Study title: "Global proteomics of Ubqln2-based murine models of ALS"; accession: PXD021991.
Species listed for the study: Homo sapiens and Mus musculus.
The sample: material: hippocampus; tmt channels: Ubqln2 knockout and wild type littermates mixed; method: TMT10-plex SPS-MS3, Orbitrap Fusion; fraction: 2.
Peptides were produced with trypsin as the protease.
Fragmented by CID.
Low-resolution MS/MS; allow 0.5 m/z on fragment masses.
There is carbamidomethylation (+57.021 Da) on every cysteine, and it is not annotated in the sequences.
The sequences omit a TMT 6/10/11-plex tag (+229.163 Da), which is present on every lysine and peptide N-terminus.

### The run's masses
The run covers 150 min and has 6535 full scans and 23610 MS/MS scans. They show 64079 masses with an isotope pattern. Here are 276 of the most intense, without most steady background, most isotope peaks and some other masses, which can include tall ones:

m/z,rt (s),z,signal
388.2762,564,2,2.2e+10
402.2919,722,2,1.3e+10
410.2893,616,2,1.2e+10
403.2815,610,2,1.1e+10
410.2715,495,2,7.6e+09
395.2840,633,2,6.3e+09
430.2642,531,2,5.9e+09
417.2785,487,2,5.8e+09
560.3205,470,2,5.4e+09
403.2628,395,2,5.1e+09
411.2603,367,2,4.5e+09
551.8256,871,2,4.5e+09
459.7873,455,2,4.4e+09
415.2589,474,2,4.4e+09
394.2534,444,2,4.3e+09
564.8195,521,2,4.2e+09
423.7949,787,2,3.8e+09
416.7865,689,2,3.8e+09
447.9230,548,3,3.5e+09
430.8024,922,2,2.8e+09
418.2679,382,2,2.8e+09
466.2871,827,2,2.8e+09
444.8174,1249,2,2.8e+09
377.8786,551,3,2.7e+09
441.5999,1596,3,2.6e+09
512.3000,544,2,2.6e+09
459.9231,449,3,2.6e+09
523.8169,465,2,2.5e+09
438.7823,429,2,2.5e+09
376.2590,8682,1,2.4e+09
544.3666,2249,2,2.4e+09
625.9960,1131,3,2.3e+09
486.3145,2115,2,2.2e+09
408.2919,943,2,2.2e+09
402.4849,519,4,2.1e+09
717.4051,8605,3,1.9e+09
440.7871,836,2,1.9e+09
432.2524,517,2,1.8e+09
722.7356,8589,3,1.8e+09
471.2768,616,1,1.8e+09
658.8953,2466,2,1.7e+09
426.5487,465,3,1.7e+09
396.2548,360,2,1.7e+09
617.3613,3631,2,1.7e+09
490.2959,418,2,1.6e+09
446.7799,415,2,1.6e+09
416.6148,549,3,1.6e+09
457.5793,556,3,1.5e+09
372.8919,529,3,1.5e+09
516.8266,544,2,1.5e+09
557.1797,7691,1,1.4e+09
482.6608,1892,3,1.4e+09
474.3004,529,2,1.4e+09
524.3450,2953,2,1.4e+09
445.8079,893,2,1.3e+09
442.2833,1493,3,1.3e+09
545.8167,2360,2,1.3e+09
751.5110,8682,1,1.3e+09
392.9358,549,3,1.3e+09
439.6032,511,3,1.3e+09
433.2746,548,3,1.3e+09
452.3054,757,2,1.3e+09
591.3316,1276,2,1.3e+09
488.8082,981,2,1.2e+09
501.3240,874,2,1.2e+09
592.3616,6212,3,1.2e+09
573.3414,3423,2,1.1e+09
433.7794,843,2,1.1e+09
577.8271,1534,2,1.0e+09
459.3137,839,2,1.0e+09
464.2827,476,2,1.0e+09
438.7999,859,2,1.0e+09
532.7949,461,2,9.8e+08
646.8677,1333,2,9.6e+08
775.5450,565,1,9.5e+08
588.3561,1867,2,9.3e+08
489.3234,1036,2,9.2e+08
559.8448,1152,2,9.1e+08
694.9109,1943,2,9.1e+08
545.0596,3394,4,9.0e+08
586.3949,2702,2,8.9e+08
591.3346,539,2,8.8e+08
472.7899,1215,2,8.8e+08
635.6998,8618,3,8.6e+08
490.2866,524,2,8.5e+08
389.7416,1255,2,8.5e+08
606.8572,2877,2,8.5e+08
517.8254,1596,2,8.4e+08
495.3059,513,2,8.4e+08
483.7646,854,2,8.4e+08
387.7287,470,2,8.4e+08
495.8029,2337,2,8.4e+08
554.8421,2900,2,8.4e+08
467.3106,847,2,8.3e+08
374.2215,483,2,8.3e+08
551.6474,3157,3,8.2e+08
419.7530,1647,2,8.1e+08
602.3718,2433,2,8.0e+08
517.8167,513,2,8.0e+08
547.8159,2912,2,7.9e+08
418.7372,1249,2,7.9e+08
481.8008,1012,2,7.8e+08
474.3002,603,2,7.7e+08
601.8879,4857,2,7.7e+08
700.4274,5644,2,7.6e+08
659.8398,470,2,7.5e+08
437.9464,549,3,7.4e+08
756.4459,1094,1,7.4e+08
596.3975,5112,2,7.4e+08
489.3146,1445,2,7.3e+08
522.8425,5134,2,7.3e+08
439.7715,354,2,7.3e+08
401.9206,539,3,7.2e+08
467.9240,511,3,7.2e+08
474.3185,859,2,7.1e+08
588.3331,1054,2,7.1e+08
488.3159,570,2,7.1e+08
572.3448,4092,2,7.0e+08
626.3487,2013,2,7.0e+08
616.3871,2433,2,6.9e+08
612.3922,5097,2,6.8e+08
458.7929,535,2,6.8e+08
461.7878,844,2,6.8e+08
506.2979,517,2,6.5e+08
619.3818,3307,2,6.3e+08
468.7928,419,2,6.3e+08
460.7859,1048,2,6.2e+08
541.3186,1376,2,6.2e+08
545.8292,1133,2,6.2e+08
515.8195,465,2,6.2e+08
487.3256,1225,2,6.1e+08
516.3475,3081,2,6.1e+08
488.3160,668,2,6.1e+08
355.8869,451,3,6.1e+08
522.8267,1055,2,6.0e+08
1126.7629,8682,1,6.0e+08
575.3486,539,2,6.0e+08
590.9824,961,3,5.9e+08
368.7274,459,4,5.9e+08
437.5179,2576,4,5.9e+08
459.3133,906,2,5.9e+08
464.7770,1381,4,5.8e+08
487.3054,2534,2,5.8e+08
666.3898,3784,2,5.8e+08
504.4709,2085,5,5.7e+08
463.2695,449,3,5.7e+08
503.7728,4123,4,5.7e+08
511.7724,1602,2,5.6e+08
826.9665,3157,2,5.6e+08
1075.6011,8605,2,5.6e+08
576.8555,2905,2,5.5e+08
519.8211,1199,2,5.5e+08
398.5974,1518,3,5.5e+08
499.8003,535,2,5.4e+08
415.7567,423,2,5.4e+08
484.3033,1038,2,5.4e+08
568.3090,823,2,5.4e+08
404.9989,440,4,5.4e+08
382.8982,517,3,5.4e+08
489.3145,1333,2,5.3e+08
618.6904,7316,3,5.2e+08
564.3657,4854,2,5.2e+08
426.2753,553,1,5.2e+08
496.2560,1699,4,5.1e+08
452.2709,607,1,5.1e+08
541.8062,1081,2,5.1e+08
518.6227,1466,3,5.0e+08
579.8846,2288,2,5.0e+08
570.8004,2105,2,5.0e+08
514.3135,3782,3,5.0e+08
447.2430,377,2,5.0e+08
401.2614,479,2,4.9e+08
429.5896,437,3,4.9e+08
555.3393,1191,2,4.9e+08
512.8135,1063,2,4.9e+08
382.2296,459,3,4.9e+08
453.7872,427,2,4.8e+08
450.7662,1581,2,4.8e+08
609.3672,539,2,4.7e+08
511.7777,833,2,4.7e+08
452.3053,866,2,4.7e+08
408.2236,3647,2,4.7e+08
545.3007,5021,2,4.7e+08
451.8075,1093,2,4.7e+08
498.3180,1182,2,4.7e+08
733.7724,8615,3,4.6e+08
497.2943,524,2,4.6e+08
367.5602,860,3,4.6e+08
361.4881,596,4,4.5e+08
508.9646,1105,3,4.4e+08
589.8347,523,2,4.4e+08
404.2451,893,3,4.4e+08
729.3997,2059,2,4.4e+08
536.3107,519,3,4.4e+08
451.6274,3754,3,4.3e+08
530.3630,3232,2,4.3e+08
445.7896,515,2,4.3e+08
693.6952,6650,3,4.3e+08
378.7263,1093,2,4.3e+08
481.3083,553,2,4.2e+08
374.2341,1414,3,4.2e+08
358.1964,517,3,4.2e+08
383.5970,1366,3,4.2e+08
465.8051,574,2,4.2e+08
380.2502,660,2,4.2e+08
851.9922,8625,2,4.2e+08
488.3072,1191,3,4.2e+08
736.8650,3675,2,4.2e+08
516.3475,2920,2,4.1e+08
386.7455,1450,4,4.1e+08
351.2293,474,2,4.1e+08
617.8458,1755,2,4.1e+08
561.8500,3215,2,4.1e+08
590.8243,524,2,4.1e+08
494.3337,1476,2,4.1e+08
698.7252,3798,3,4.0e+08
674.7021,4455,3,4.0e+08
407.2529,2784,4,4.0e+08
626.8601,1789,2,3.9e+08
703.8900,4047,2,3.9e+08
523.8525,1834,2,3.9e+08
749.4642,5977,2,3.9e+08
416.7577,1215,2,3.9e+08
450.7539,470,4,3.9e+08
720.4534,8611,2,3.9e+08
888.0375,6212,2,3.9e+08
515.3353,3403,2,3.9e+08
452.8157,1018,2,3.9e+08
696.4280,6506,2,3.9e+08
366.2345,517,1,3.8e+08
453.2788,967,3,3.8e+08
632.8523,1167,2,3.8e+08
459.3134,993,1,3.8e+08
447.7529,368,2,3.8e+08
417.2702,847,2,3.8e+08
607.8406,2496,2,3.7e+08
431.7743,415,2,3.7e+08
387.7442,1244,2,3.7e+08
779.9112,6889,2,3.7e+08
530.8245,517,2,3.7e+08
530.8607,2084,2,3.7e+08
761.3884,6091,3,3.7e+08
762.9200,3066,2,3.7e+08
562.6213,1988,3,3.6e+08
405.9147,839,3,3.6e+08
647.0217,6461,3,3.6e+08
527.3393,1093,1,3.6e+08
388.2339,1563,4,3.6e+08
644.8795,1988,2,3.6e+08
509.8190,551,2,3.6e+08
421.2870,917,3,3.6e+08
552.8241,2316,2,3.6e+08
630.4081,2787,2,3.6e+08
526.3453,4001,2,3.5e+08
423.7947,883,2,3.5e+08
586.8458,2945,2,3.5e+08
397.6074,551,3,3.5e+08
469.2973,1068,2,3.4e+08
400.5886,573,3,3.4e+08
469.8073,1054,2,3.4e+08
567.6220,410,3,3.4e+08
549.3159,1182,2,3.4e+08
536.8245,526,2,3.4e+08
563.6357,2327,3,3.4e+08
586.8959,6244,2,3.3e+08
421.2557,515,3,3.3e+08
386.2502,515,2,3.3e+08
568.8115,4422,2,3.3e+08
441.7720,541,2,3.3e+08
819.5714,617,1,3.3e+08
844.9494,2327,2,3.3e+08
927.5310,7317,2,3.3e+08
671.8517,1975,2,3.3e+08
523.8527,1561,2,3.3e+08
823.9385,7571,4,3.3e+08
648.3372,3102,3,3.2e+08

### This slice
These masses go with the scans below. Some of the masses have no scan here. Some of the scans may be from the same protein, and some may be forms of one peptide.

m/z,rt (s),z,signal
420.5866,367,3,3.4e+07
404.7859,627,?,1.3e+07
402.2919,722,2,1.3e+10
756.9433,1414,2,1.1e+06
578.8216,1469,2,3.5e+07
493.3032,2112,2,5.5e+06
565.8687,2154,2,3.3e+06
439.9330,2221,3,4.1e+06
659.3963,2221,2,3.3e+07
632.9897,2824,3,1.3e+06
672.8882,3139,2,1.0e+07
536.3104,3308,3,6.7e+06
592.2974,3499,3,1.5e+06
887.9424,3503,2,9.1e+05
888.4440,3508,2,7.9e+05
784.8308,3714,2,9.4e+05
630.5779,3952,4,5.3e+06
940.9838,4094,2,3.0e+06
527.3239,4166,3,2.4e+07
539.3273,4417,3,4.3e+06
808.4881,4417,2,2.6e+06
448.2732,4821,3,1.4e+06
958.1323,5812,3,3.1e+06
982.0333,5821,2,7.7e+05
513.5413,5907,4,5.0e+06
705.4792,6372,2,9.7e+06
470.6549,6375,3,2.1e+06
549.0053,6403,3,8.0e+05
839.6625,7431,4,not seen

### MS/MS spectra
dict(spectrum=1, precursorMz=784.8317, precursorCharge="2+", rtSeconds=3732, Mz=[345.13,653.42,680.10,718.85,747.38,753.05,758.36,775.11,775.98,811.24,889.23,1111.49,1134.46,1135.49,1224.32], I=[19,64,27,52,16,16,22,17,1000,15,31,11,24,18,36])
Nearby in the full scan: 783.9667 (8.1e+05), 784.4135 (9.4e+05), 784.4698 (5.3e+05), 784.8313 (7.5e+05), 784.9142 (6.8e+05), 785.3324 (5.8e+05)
Ranking: {"DPGMGAMGGMGGGMGG": "90%"}
From: 60 kDa heat shock protein, mitochondrial (Hspd1, P63038)
Peaks accounted for: {"b1": 345.13, "y9": 680.10, "b6": 758.36, "prec-H2O²⁺": 775.98, "b7": 889.23, "b10": 1134.46, "b10+i": 1135.49, "y15": 1224.32}

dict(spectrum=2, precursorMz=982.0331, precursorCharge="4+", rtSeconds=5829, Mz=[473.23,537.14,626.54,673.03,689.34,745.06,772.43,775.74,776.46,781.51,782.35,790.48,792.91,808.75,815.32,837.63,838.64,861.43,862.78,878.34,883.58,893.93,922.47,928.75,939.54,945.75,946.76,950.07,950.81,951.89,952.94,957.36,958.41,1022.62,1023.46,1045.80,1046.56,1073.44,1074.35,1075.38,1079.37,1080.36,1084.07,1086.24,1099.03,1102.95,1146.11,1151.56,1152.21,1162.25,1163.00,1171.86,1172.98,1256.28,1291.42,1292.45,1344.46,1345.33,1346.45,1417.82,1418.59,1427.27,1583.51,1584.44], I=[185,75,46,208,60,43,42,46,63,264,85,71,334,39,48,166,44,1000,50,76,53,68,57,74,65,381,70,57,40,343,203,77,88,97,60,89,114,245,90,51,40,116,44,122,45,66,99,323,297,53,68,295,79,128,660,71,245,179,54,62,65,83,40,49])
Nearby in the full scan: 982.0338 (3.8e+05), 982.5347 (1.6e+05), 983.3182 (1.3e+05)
Ranking: not identified

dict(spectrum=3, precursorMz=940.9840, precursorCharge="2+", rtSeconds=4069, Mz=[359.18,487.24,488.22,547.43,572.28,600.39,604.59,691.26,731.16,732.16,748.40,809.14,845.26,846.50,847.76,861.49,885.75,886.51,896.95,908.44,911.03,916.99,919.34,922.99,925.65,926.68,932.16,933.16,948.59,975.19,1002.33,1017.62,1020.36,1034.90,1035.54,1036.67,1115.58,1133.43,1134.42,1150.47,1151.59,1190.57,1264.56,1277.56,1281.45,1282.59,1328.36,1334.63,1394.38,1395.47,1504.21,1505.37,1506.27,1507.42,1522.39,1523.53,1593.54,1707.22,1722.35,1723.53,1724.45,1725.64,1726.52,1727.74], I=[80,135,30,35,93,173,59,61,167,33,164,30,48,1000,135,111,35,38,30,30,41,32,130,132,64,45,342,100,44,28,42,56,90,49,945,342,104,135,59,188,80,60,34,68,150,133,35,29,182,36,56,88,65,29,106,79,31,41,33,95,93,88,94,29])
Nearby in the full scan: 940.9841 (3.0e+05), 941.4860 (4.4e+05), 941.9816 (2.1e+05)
Ranking: {"EQLMN(deam)SSLGSGTASLR": "99%"}
From: Disks large homolog 4 (Dlg4, Q62108)
Peaks accounted for: {"b1": 359.18, "b2": 487.24, "b2+i": 488.22, "y5": 547.43, "a3": 572.28, "b3": 600.39, "y7": 691.26, "b4": 731.16, "b4+i": 732.16, "y8": 748.40, "b5": 846.50, "y9": 861.49, "prec-H2O²⁺": 932.16, "y10": 948.59, "b7-H2O": 1002.33, "y11-H2O": 1017.62, "b7": 1020.36, "y11": 1035.54, "y11+i": 1036.67, "b8-H2O": 1115.58, "b8": 1133.43, "b8+i": 1134.42, "y12": 1150.47, "y12+i": 1151.59, "b9": 1190.57, "y13-NH3": 1264.56, "b10": 1277.56, "y13": 1281.45, "y13+i": 1282.59, "b11": 1334.63, "y14": 1394.38, "y14+i": 1395.47, "y15": 1522.39, "y15+i": 1523.53, "b14": 1593.54}

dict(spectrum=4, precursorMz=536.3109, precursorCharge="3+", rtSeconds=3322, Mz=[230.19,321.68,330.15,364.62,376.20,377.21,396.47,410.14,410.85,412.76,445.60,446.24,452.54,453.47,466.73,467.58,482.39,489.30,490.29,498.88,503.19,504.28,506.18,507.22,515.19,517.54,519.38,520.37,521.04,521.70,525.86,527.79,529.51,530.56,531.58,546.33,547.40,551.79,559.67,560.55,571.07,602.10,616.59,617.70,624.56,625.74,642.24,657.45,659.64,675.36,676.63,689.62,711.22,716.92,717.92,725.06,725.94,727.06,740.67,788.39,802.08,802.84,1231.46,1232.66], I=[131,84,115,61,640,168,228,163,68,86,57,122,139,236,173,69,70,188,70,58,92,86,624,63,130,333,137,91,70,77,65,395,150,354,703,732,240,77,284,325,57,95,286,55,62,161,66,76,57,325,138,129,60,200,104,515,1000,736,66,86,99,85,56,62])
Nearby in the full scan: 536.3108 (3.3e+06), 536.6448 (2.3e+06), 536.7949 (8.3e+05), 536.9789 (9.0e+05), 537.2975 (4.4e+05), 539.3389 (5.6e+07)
Ranking: {"ESRTTQELGK": "75%", "ESRTTQEGLK": "10%", "other": "15%"}
From: Golgi-associated RAB2 interactor protein 3 (GARIN3, Q8TC56, Homo sapiens), if the peptide is right
Peaks accounted for, assuming the first: {"y1": 376.20, "y1+i": 377.21, "b2": 446.24, "y6²⁺": 452.54, "b6²⁺": 466.73, "y7²⁺": 503.19, "prec-H2O³⁺": 530.56, "b7²⁺": 531.58, "y3": 546.33, "y3+i": 547.40, "b3": 602.10, "b9²⁺ or y9-NH3²⁺": 616.59, "y4-H2O": 657.45, "y4": 675.36, "b9": 1231.46}

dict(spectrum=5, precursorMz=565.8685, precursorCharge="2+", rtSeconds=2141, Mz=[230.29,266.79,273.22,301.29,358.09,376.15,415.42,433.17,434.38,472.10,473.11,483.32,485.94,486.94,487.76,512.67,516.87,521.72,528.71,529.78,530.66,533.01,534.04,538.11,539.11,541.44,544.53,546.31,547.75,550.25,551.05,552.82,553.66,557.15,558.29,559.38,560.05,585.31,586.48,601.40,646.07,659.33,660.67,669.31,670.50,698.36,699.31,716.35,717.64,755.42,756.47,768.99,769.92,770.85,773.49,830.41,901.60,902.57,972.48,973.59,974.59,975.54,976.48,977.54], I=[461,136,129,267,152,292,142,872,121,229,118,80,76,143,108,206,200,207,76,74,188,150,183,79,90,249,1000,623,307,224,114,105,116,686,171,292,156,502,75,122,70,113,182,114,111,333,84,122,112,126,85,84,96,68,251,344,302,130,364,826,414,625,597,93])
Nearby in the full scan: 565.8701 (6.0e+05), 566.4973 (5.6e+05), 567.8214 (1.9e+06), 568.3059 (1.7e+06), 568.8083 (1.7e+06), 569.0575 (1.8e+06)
Ranking: {"AGGGLIGK": "99%"}
From: Echinoderm microtubule-associated protein-like 5 (Eml5, Q8BQM8)
Peaks accounted for: {"a1": 273.22, "b2": 358.09, "y1": 376.15, "y2": 433.17, "b4": 472.10, "y3": 546.31, "prec-H2O²⁺": 557.15, "b5": 585.31, "b5+i": 586.48, "y4": 659.33, "b6": 698.36, "b6+i": 699.31, "y5": 716.35, "b7": 755.42, "y6": 773.49, "y7": 830.41}

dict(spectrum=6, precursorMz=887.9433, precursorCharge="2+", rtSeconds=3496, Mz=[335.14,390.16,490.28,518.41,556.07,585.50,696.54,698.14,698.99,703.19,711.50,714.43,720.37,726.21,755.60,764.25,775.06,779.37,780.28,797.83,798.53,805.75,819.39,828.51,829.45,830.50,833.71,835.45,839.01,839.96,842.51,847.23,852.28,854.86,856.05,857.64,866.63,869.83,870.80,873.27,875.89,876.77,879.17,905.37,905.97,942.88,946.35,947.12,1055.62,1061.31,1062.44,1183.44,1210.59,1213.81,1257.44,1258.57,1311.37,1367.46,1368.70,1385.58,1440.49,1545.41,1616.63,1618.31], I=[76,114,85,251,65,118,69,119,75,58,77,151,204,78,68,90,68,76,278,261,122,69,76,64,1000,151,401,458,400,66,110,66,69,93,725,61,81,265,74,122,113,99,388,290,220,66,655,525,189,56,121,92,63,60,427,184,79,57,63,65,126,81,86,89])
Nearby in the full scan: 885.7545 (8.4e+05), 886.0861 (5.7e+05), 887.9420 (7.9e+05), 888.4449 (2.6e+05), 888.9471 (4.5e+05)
Ranking: {"CQPVDLLGAQECR": "99%"}
From: Disintegrin and metalloproteinase domain-containing protein 15 (Adam15, O88839)
Peaks accounted for: {"y2": 335.14, "b1": 390.16, "a2": 490.28, "b2": 518.41, "b4-H2O": 696.54, "y6-NH3": 703.19, "b4": 714.43, "y6": 720.37, "b5": 829.45, "b5+i": 830.50, "y7": 833.71, "prec-H2O²⁺": 879.17, "y8": 946.35, "b7": 1055.62, "b9": 1183.44, "y11": 1257.44, "y11+i": 1258.57, "y12-NH3": 1368.70, "y12": 1385.58}

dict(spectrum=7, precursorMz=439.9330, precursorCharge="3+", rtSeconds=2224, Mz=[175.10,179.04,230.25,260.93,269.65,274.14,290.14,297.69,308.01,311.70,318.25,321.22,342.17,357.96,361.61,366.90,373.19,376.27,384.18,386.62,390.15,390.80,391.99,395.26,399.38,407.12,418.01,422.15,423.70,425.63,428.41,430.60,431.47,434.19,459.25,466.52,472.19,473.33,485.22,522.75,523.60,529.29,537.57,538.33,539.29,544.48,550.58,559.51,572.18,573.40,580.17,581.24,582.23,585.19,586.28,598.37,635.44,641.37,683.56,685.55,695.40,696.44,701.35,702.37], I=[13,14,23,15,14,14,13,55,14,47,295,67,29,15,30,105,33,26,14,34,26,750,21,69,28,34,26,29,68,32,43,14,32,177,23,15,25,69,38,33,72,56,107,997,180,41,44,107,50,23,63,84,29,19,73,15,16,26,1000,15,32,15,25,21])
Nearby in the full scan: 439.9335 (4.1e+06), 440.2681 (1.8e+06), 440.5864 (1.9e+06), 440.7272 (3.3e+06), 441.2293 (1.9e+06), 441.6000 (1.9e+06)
Ranking: {"GPPGPPGGVVVR": "99%"}
From: Contactin-2 (Cntn2, Q61330)
Peaks accounted for: {"b5²⁺": 318.25, "b6²⁺": 366.90, "y3": 373.19, "y8²⁺": 390.80, "prec-H2O³⁺": 434.19, "y4": 472.19, "y5": 529.29, "b4": 538.33, "b4+i": 539.29, "y6": 586.28, "y7": 683.56}

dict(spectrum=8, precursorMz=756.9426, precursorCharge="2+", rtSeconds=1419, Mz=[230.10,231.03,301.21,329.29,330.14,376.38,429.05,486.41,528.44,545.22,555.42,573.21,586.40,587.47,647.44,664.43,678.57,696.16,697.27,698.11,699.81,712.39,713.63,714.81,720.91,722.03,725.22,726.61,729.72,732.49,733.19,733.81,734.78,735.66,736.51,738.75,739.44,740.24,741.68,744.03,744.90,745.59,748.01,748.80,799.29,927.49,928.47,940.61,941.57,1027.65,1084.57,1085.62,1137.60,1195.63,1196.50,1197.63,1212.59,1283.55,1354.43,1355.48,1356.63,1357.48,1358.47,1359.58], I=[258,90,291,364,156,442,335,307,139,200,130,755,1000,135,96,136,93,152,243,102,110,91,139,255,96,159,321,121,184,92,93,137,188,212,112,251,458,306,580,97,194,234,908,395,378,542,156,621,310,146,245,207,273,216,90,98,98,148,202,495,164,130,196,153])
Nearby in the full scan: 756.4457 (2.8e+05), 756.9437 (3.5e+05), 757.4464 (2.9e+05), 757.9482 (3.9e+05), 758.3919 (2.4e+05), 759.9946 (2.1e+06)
Ranking: {"AQGSPEQPLK": "99%"}
From: Chromodomain-helicase-DNA-binding protein 5 (Chd5, A2A8L1)
Peaks accounted for: {"b1": 301.21, "y1": 376.38, "b2": 429.05, "b3": 486.41, "a4": 545.22, "b4-H2O": 555.42, "b4": 573.21, "y3": 586.40, "y3+i": 587.47, "prec-H2O²⁺": 748.01, "b6": 799.29, "b7": 927.49, "b7+i": 928.47, "y6": 940.61, "y6+i": 941.57, "y7": 1027.65, "y8": 1084.57, "y8+i": 1085.62, "b9": 1137.60, "y9-NH3": 1195.63, "y9-NH3+i": 1196.50, "y9": 1212.59}

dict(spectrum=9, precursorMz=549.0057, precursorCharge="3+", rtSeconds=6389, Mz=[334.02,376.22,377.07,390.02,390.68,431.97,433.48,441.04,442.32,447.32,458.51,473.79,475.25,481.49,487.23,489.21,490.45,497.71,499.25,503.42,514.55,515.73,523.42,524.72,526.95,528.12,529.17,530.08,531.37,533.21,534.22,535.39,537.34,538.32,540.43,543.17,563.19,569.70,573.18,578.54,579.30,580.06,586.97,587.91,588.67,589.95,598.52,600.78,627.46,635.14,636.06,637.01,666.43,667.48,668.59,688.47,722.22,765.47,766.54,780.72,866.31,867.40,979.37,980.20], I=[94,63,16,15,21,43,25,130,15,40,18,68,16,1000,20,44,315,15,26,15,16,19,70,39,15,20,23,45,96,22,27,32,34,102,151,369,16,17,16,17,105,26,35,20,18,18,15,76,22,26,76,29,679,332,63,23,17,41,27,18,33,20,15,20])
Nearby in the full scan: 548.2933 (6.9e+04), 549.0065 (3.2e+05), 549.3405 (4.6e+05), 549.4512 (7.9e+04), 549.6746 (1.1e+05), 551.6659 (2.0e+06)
Ranking: {"GPPGAGLTVPPALLR": "45%", "other": "55%"}
From: SH3 and multiple ankyrin repeat domains protein 1 (Shank1, D3YZU1), if the peptide is right
Peaks accounted for: {"y6²⁺ or b6²⁺": 334.02, "b8²⁺": 441.04, "y9²⁺ or b9²⁺": 490.45, "b4": 538.32, "prec-H2O³⁺": 543.17, "y6": 666.43, "y6+i": 667.48, "y7": 765.47}

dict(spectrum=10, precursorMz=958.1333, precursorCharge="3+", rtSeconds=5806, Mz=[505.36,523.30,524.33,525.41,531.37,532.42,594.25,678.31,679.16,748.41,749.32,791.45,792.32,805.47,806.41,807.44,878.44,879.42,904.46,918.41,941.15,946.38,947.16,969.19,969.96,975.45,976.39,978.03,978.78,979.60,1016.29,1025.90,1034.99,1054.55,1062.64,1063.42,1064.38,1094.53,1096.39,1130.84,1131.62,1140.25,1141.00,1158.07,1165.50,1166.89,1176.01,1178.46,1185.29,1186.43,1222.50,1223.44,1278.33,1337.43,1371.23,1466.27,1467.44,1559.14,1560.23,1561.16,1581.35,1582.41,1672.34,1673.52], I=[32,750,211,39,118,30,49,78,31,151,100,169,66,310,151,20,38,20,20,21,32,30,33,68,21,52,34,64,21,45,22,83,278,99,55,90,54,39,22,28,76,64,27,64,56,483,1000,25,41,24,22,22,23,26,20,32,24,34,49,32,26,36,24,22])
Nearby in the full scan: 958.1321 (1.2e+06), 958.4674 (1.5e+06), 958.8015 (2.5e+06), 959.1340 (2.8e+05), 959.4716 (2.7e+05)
Ranking: {"STLFLSTDAGDEDGGDSGLGPGAPPGPR": "99%"}
From: SH3 and multiple ankyrin repeat domains protein 1 (Shank1, D3YZU1)
Peaks accounted for: {"y5-H2O": 505.36, "y5": 523.30, "y5+i": 524.33, "b3": 531.37, "b3+i": 532.42, "y6": 594.25, "b4": 678.31, "b4+i": 679.16, "y8": 748.41, "b5": 791.45, "b5+i": 792.32, "y9": 805.47, "y9+i": 806.41, "b6": 878.44, "b6+i": 879.42, "y10": 918.41, "y11": 975.45, "y11+i": 976.39, "b18²⁺": 978.03, "b7": 979.60, "b19-H2O²⁺ or b19-NH3²⁺": 1025.90, "y12": 1062.64, "b20²⁺": 1063.42, "b8": 1094.53, "b23-H2O²⁺": 1166.89, "b23²⁺": 1176.01}

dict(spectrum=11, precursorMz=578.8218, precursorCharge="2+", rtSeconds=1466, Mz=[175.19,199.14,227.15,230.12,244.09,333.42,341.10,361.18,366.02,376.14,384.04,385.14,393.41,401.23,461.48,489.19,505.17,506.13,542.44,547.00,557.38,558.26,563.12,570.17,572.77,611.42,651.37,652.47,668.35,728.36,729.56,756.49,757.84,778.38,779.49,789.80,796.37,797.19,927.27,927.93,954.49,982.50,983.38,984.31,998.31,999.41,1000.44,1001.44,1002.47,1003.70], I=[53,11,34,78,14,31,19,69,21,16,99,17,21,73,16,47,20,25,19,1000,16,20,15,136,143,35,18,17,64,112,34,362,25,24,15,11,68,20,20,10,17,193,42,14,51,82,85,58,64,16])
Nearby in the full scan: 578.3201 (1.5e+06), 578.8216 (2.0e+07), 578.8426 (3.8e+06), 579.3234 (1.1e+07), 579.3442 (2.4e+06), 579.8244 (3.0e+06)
Ranking: {"MQGPIPER": "99%"}
From: Dual specificity mitogen-activated protein kinase kinase 7 (Map2k7, Q8CE90)
Peaks accounted for: {"y1": 175.19, "b1": 361.18, "y3-NH3": 384.04, "y3-NH3+i": 385.14, "y3": 401.23, "b2": 489.19, "y5": 611.42, "y6": 668.35, "a5": 728.36, "b5": 756.49, "y7-H2O": 778.38, "y7-H2O+i": 779.49, "y7": 796.37, "y7+i": 797.19, "b7": 982.50, "b7+i": 983.38}

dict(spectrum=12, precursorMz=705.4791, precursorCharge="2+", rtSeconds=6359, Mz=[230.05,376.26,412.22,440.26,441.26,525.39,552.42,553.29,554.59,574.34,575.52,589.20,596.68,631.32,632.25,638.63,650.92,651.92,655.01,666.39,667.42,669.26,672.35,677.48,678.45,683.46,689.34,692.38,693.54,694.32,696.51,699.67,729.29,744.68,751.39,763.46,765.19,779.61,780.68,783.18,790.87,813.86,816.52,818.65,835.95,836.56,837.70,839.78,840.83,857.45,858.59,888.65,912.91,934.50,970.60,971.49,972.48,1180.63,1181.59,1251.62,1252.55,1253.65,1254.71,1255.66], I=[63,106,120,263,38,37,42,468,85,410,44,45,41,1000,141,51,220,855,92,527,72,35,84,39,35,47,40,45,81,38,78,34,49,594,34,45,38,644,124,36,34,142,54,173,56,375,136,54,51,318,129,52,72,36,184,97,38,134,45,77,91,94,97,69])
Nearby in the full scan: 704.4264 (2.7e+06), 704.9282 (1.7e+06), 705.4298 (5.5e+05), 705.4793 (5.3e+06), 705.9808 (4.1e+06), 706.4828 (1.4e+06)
Ranking: {"PIIILGPTK": "99%"}
From: Disks large homolog 4 (Dlg4, Q62108)
Peaks accounted for: {"y1": 376.26, "a2": 412.22, "b2": 440.26, "b2+i": 441.26, "a3": 525.39, "b3": 553.29, "y3": 574.34, "y3+i": 575.52, "y4": 631.32, "y4+i": 632.25, "b4": 666.39, "b4+i": 667.42, "prec-H2O²⁺": 696.51, "y5": 744.68, "b5": 779.61, "b5+i": 780.68, "b6-H2O": 818.65, "b6": 836.56, "b6+i": 837.70, "y6": 857.45, "y6+i": 858.59, "y7": 970.60, "y7+i": 971.49}

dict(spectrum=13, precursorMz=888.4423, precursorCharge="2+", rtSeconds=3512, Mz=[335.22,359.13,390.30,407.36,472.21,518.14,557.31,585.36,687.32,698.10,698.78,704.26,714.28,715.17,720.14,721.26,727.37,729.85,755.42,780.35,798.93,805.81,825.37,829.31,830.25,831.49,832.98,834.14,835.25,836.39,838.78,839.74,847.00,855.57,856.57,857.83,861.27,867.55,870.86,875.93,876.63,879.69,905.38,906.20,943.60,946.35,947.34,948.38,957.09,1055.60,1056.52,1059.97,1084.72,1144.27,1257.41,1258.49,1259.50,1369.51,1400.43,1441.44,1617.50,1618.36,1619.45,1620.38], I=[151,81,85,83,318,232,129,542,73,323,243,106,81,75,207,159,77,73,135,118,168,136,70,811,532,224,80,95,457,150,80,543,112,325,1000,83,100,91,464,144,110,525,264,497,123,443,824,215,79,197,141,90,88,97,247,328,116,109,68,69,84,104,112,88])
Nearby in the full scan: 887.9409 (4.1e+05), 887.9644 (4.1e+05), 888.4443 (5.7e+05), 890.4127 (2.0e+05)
Ranking: {"CQPVDLLGAQECR with an M+1 precursor": "65%", "CQPVDLLGAQ(deam)ECR": "20%", "CQ(deam)PVDLLGAQECR": "10%"}
From: Disintegrin and metalloproteinase domain-containing protein 15 (Adam15, O88839)
Peaks accounted for, assuming the first: {"y2": 335.22, "b2": 518.14, "b4": 714.28, "y6": 720.14, "b5": 829.31, "b5+i": 830.25, "prec-NH3²⁺": 879.69, "y8": 946.35, "b7": 1055.60, "b7+i": 1056.52, "y11": 1257.41}

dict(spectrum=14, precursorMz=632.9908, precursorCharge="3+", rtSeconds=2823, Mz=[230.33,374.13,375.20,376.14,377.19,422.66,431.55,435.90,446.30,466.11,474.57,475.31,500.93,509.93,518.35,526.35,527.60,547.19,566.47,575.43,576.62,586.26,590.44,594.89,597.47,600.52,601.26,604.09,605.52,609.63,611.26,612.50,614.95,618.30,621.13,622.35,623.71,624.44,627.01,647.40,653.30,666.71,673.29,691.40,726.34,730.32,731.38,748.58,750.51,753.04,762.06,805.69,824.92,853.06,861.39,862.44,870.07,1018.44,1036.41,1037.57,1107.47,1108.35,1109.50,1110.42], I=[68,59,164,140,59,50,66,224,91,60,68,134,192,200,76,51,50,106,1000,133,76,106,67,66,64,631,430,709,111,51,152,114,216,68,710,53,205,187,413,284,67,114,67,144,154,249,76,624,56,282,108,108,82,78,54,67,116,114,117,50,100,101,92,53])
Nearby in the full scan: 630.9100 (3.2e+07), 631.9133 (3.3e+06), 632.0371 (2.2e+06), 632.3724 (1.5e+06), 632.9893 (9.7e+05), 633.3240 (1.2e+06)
Relative to scan 3, the neutral mass is about 16.00 Da heavier. Recurring here: scan 3's b3, y5, y7, y8 and y9. Shifted by that mass: scan 3's b5 to 862.44, b7 to 1036.41.
Ranking: {"EQLM(ox)N(deam)SSLGSGTASLR": "70%", "EQ(deam)LM(ox)NSSLGSGTASLR": "30%"}
From: Disks large homolog 4 (Dlg4, Q62108)
Peaks accounted for, assuming the first: {"y3": 375.20, "y4": 446.30, "y11²⁺": 518.35, "y5": 547.19, "b8-H2O²⁺": 566.47, "b8²⁺": 575.43, "y6-H2O": 586.26, "b9-H2O²⁺": 594.89, "b3": 600.52, "b9²⁺": 604.09, "prec-H2O³⁺": 627.01, "b10²⁺": 647.40, "y7-H2O": 673.29, "y7": 691.40, "b12²⁺": 726.34, "b4-NH3 or y8-H2O": 730.32, "y8": 748.58, "b13-H2O²⁺": 753.04, "b13²⁺": 762.06, "b14²⁺": 805.69, "b15-H2O²⁺": 853.06, "y9": 861.39, "b5": 862.44, "b7-H2O or y11-NH3": 1018.44, "b7": 1036.41, "b7+i": 1037.57}

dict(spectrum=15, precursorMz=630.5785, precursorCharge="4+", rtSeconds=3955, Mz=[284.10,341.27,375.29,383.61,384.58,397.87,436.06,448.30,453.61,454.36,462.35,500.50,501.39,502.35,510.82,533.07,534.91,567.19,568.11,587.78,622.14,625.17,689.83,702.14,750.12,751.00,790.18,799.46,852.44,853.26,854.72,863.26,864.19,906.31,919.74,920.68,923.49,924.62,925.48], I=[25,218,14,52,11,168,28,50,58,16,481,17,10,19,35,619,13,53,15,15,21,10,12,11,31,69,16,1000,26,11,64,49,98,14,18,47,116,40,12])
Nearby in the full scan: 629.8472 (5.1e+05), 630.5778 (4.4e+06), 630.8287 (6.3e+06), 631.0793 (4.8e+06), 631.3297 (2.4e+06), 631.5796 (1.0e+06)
Ranking: {"LSHNLEPPLDRPAGLEDCTR": "99%"}
From: Sorbin and SH3 domain containing 1 (Sorbs1, A0A286YCI8)
Peaks accounted for: {"b3²⁺": 284.10, "b4²⁺": 341.27, "b5²⁺": 397.87, "y3": 436.06, "b6²⁺": 462.35, "b7²⁺": 510.82, "y14³⁺": 533.07, "b3": 567.19, "b3+i": 568.11, "y13²⁺": 750.12, "y15²⁺": 863.26, "b14²⁺": 864.19, "b15²⁺": 920.68, "b6": 923.49, "b6+i": 924.62}

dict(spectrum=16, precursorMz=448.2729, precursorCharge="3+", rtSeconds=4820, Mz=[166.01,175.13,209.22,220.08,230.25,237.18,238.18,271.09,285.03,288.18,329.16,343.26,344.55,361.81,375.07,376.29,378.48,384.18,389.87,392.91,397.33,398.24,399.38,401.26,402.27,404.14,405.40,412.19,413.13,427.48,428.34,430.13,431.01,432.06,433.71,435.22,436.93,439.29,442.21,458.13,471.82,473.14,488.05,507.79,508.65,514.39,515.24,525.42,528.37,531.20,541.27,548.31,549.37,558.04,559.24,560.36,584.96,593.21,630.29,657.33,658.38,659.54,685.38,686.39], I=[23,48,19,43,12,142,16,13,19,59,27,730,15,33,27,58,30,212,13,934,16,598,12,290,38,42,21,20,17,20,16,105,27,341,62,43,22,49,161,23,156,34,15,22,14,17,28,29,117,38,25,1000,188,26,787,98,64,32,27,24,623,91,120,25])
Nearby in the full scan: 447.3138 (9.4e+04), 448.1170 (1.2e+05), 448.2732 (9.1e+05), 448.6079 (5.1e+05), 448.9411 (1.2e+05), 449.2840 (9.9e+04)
Ranking: {"VTEVHFLLR": "99%"}
From: Exostosin-like 3 (Extl3, Q9WVL6)
Peaks accounted for: {"y1": 175.13, "y2": 288.18, "b1": 329.16, "y5²⁺": 343.26, "y6²⁺": 392.91, "b5²⁺": 398.24, "y3": 401.26, "b2": 430.13, "b2+i": 431.01, "prec-H2O³⁺": 442.21, "b6²⁺": 471.82, "y8²⁺": 507.79, "b7²⁺": 528.37, "b3-H2O": 541.27, "y4": 548.31, "y4+i": 549.37, "b3": 559.24, "b3+i": 560.36, "b8²⁺": 584.96, "b4": 658.38, "b4+i": 659.54, "y5": 685.38, "y5+i": 686.39}

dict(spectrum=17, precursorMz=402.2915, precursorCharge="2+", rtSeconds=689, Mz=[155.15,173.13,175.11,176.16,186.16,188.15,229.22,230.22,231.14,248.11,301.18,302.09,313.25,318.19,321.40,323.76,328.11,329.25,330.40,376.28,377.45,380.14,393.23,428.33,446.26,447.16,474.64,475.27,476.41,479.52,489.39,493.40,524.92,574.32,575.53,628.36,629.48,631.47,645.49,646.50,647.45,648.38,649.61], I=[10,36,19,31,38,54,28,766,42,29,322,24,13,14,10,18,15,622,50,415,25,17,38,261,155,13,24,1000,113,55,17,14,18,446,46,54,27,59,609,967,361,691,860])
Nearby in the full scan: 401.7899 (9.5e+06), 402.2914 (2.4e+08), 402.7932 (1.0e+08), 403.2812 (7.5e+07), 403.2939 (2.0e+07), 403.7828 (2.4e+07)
Ranking: none found

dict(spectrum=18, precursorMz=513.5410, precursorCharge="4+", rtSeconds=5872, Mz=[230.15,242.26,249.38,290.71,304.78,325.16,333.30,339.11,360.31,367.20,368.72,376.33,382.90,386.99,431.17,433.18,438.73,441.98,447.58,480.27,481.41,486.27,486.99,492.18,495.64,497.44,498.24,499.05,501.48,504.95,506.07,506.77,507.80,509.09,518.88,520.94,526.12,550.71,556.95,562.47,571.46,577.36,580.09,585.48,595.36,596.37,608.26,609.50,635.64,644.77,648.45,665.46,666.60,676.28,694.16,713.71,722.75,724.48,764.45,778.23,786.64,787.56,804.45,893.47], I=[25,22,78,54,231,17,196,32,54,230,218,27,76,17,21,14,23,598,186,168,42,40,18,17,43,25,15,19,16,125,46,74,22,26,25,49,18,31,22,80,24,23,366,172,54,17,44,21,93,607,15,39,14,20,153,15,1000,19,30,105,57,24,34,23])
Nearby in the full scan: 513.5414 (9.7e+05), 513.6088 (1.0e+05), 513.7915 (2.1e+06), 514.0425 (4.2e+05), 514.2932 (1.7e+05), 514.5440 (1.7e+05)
Ranking: {"HLQGVEFEMRPPLLR": "99%"}
From: SH3 and multiple ankyrin repeat domains protein 1 (Shank1, D3YZU1)
Peaks accounted for: {"b3²⁺": 304.78, "b4²⁺": 333.30, "a1": 339.11, "b1": 367.20, "y7²⁺": 441.98, "b6²⁺": 447.58, "b2": 480.27, "b2+i": 481.41, "b7²⁺": 520.94, "y14³⁺": 562.47, "y9²⁺": 580.09, "b8²⁺": 585.48, "y5": 595.36, "y5+i": 596.37, "b3": 608.26, "y10-H2O²⁺ or y10-NH3²⁺": 635.64, "y10²⁺": 644.77, "b4": 665.46, "b4+i": 666.60, "y11²⁺": 694.16, "y12²⁺": 722.75, "b5": 764.45, "y13²⁺": 786.64, "b6": 893.47}

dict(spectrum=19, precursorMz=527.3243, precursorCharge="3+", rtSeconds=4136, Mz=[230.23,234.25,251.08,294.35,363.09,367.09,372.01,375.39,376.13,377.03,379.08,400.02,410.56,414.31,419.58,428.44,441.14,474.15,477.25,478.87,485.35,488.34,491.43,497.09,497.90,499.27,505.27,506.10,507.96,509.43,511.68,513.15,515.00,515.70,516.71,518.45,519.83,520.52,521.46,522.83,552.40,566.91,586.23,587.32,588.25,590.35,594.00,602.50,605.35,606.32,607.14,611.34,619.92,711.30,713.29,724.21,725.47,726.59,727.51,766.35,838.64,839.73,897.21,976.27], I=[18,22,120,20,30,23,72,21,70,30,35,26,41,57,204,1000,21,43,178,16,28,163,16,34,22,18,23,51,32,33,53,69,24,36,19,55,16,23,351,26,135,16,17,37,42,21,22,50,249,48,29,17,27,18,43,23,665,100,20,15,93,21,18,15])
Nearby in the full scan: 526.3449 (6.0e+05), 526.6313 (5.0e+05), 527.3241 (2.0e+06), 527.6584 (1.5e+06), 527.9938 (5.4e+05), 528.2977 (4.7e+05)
Ranking: {"IGIPDLHQTK": "99%"}
From: SH3 and multiple ankyrin repeat domains protein 1 (Shank1, D3YZU1)
Peaks accounted for: {"y1": 376.13, "b6²⁺ or y5-H2O²⁺": 419.58, "y5²⁺": 428.44, "y2": 477.25, "a3": 485.35, "b7²⁺": 488.34, "prec-H2O³⁺": 521.46, "b8²⁺": 552.40, "y3-H2O": 587.32, "y3": 605.35, "y3+i": 606.32, "b5": 725.47, "b5+i": 726.59, "b6": 838.64, "b6+i": 839.73}

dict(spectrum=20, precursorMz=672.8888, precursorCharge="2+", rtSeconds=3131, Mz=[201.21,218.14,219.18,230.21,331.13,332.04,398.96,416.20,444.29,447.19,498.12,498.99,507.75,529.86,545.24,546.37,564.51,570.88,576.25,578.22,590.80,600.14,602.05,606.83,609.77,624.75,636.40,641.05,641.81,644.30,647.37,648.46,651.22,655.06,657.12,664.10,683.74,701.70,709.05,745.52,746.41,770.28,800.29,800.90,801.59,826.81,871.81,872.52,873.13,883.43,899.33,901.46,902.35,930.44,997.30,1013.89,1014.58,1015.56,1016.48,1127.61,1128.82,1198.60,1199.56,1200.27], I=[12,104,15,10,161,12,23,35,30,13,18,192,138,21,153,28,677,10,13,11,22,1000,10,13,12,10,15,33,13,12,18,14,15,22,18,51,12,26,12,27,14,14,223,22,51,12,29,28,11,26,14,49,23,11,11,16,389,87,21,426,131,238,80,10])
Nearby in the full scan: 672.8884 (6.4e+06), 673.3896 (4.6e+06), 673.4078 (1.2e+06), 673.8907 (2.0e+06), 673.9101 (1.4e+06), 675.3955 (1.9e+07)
Ranking: {"NAGQTVTIIAQ": "99%"}
From: Disks large homolog 4 (Dlg4, Q62108)
Peaks accounted for: {"y2": 218.14, "y3": 331.13, "y5": 545.24, "y5+i": 546.37, "b4": 600.14, "y7": 745.52, "y7+i": 746.41, "b6": 800.29, "b7-H2O": 883.43, "b7": 901.46, "b7+i": 902.35, "b8": 1014.58, "b8+i": 1015.56, "b9": 1127.61, "b10": 1198.60, "b10+i": 1199.56}

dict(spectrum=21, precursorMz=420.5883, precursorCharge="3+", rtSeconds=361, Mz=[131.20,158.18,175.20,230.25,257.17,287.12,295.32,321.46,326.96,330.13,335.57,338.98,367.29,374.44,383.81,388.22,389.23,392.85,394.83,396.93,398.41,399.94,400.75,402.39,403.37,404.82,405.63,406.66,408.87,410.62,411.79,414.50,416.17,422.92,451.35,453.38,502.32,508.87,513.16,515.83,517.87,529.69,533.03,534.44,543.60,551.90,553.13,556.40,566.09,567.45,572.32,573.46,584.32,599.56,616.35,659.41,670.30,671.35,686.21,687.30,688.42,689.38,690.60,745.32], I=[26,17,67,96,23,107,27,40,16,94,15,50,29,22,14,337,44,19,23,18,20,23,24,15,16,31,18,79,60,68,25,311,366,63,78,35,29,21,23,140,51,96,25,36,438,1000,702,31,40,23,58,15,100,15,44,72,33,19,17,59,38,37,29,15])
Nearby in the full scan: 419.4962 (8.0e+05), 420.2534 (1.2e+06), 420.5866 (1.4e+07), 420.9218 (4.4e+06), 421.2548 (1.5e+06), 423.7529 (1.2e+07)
Ranking: {"GEPASGKR": "95%"}
From: Vesicle-fusing ATPase (Nsf, P46460)
Peaks accounted for: {"y1": 175.20, "b1": 287.12, "y4-H2O²⁺ or y4-NH3²⁺": 330.13, "y5²⁺": 374.44, "a2": 388.22, "b2": 416.17, "y6²⁺": 422.92, "b3": 513.16, "b7²⁺": 543.60, "b4": 584.32}

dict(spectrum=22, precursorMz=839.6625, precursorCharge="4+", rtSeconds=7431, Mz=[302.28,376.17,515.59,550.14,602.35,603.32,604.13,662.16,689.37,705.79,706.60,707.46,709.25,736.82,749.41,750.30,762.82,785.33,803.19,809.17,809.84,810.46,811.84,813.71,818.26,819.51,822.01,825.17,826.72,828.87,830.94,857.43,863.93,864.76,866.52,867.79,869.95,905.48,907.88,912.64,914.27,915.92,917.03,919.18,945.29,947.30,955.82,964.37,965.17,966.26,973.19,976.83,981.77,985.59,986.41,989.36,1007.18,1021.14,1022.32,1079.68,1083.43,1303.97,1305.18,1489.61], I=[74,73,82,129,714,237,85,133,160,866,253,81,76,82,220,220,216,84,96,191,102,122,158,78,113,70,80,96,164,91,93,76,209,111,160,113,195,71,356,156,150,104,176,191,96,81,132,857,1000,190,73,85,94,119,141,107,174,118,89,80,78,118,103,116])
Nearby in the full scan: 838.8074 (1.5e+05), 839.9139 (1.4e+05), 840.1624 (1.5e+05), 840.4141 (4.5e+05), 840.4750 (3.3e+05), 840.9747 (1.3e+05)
Ranking: {"EPTEEVAGGSEGCQATLPICQYFPEK": "90%"}
From: Guanylate cyclase soluble subunit alpha-1 (Gucy1a1, Q9ERL9)
Peaks accounted for: {"y1": 376.17, "y3": 602.35, "y3+i": 603.32, "y9²⁺": 705.79, "y4": 749.41, "b14-H2O²⁺": 822.01, "b14²⁺": 830.94, "b15-H2O²⁺": 857.43, "b15²⁺": 866.52, "b16-H2O²⁺": 907.88, "y13²⁺ or y5": 912.64, "b6": 914.27, "b16²⁺": 917.03, "b17-H2O²⁺": 964.37, "b7": 985.59, "y15²⁺": 1021.14, "b22²⁺": 1303.97}

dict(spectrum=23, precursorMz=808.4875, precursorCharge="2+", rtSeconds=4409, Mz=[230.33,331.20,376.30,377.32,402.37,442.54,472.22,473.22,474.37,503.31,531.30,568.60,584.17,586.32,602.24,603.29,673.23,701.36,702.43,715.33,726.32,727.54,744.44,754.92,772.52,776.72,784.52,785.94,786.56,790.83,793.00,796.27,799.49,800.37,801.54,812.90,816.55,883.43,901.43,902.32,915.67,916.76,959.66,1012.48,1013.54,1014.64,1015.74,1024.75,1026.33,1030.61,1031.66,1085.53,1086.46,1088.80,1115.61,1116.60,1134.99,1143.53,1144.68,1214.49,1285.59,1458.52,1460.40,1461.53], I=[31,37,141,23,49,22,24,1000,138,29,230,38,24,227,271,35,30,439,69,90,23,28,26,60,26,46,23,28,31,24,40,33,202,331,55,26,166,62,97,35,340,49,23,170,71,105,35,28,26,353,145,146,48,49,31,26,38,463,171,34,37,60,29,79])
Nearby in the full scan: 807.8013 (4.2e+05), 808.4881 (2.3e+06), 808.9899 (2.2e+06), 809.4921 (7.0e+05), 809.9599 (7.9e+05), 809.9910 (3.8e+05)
Ranking: {"TAEAVVTEIPK": "99%"}
From: 60 kDa heat shock protein, mitochondrial (Hspd1, P63038)
Peaks accounted for: {"b1": 331.20, "y1": 376.30, "y1+i": 377.32, "y2": 473.22, "y2+i": 474.37, "a3": 503.31, "b3": 531.30, "b4-H2O": 584.17, "y3": 586.32, "b4": 602.24, "b4+i": 603.29, "b5": 701.36, "b5+i": 702.43, "y4": 715.33, "prec-H2O²⁺": 799.49, "b6": 800.37, "b6+i": 801.54, "y5": 816.55, "b7-H2O": 883.43, "b7": 901.43, "b7+i": 902.32, "y6": 915.67, "y6+i": 916.76, "b8-H2O": 1012.48, "b8-H2O+i": 1013.54, "y7": 1014.64, "y7+i": 1015.74, "b8": 1030.61, "b8+i": 1031.66, "y8": 1085.53, "y8+i": 1086.46, "a9": 1115.61, "b9": 1143.53, "b9+i": 1144.68, "y10": 1285.59}

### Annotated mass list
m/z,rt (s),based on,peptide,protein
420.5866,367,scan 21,GEPASGKR,Nsf
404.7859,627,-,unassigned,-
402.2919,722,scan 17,unassigned,-
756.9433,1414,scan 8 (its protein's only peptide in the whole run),AQGSPEQPLK,Chd5 (rests on one peptide)
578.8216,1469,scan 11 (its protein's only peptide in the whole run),MQGPIPER,Map2k7 (rests on one peptide)
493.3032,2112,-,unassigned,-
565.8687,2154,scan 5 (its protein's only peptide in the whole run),AGGGLIGK,Eml5 (rests on one peptide)
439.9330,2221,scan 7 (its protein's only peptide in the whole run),GPPGPPGGVVVR,Cntn2 (rests on one peptide)
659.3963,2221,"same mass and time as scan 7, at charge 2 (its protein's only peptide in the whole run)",GPPGPPGGVVVR,Cntn2 (rests on one peptide)
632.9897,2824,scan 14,EQLM(ox)N(deam)SSLGSGTASLR (site uncertain),Dlg4
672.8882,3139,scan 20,NAGQTVTIIAQ,Dlg4
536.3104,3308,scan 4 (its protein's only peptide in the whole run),ESRTTQELGK (uncertain),"GARIN3, if the peptide is right (rests on one peptide)"
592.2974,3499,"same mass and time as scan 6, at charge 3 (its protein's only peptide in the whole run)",CQPVDLLGAQECR,Adam15 (rests on one peptide)
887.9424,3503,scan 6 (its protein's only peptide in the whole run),CQPVDLLGAQECR,Adam15 (rests on one peptide)
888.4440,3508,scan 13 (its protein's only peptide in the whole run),CQPVDLLGAQECR with an M+1 precursor (uncertain),Adam15 (rests on one peptide)
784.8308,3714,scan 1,DPGMGAMGGMGGGMGG,Hspd1
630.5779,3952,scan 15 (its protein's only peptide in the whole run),LSHNLEPPLDRPAGLEDCTR,Sorbs1 (rests on one peptide)
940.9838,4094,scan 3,EQLMN(deam)SSLGSGTASLR,Dlg4
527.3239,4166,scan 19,IGIPDLHQTK,Shank1
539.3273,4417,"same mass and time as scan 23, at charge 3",TAEAVVTEIPK,Hspd1
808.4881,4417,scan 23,TAEAVVTEIPK,Hspd1
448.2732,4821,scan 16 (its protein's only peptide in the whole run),VTEVHFLLR,Extl3 (rests on one peptide)
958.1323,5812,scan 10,STLFLSTDAGDEDGGDSGLGPGAPPGPR,Shank1
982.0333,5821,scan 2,unassigned,-
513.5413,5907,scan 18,HLQGVEFEMRPPLLR,Shank1
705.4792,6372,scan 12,PIIILGPTK,Dlg4
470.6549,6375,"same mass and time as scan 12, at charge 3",PIIILGPTK,Dlg4
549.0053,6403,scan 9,GPPGAGLTVPPALLR (only a guess),"Shank1, if the peptide is right"
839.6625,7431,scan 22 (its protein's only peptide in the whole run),EPTEEVAGGSEGCQATLPICQYFPEK,Gucy1a1 (rests on one peptide)

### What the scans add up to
- Scans 1 and 23: 2 peptides of 60 kDa heat shock protein, mitochondrial (Hspd1, P63038). These scans cover residues 541-551 and 555-570 of its 573 residues.
- Scans 3, 12, 14 and 20: 3 peptides of Disks large homolog 4 (Dlg4, Q62108). These scans cover residues 381-391, 409-424 and 536-544 of its 724 residues.
- Scans 10, 18 and 19: 3 peptides of SH3 and multiple ankyrin repeat domains protein 1 (Shank1, D3YZU1). These scans cover residues 77-86, 1258-1285 and 1988-2002 of its 2167 residues. Scan 9 may belong here too.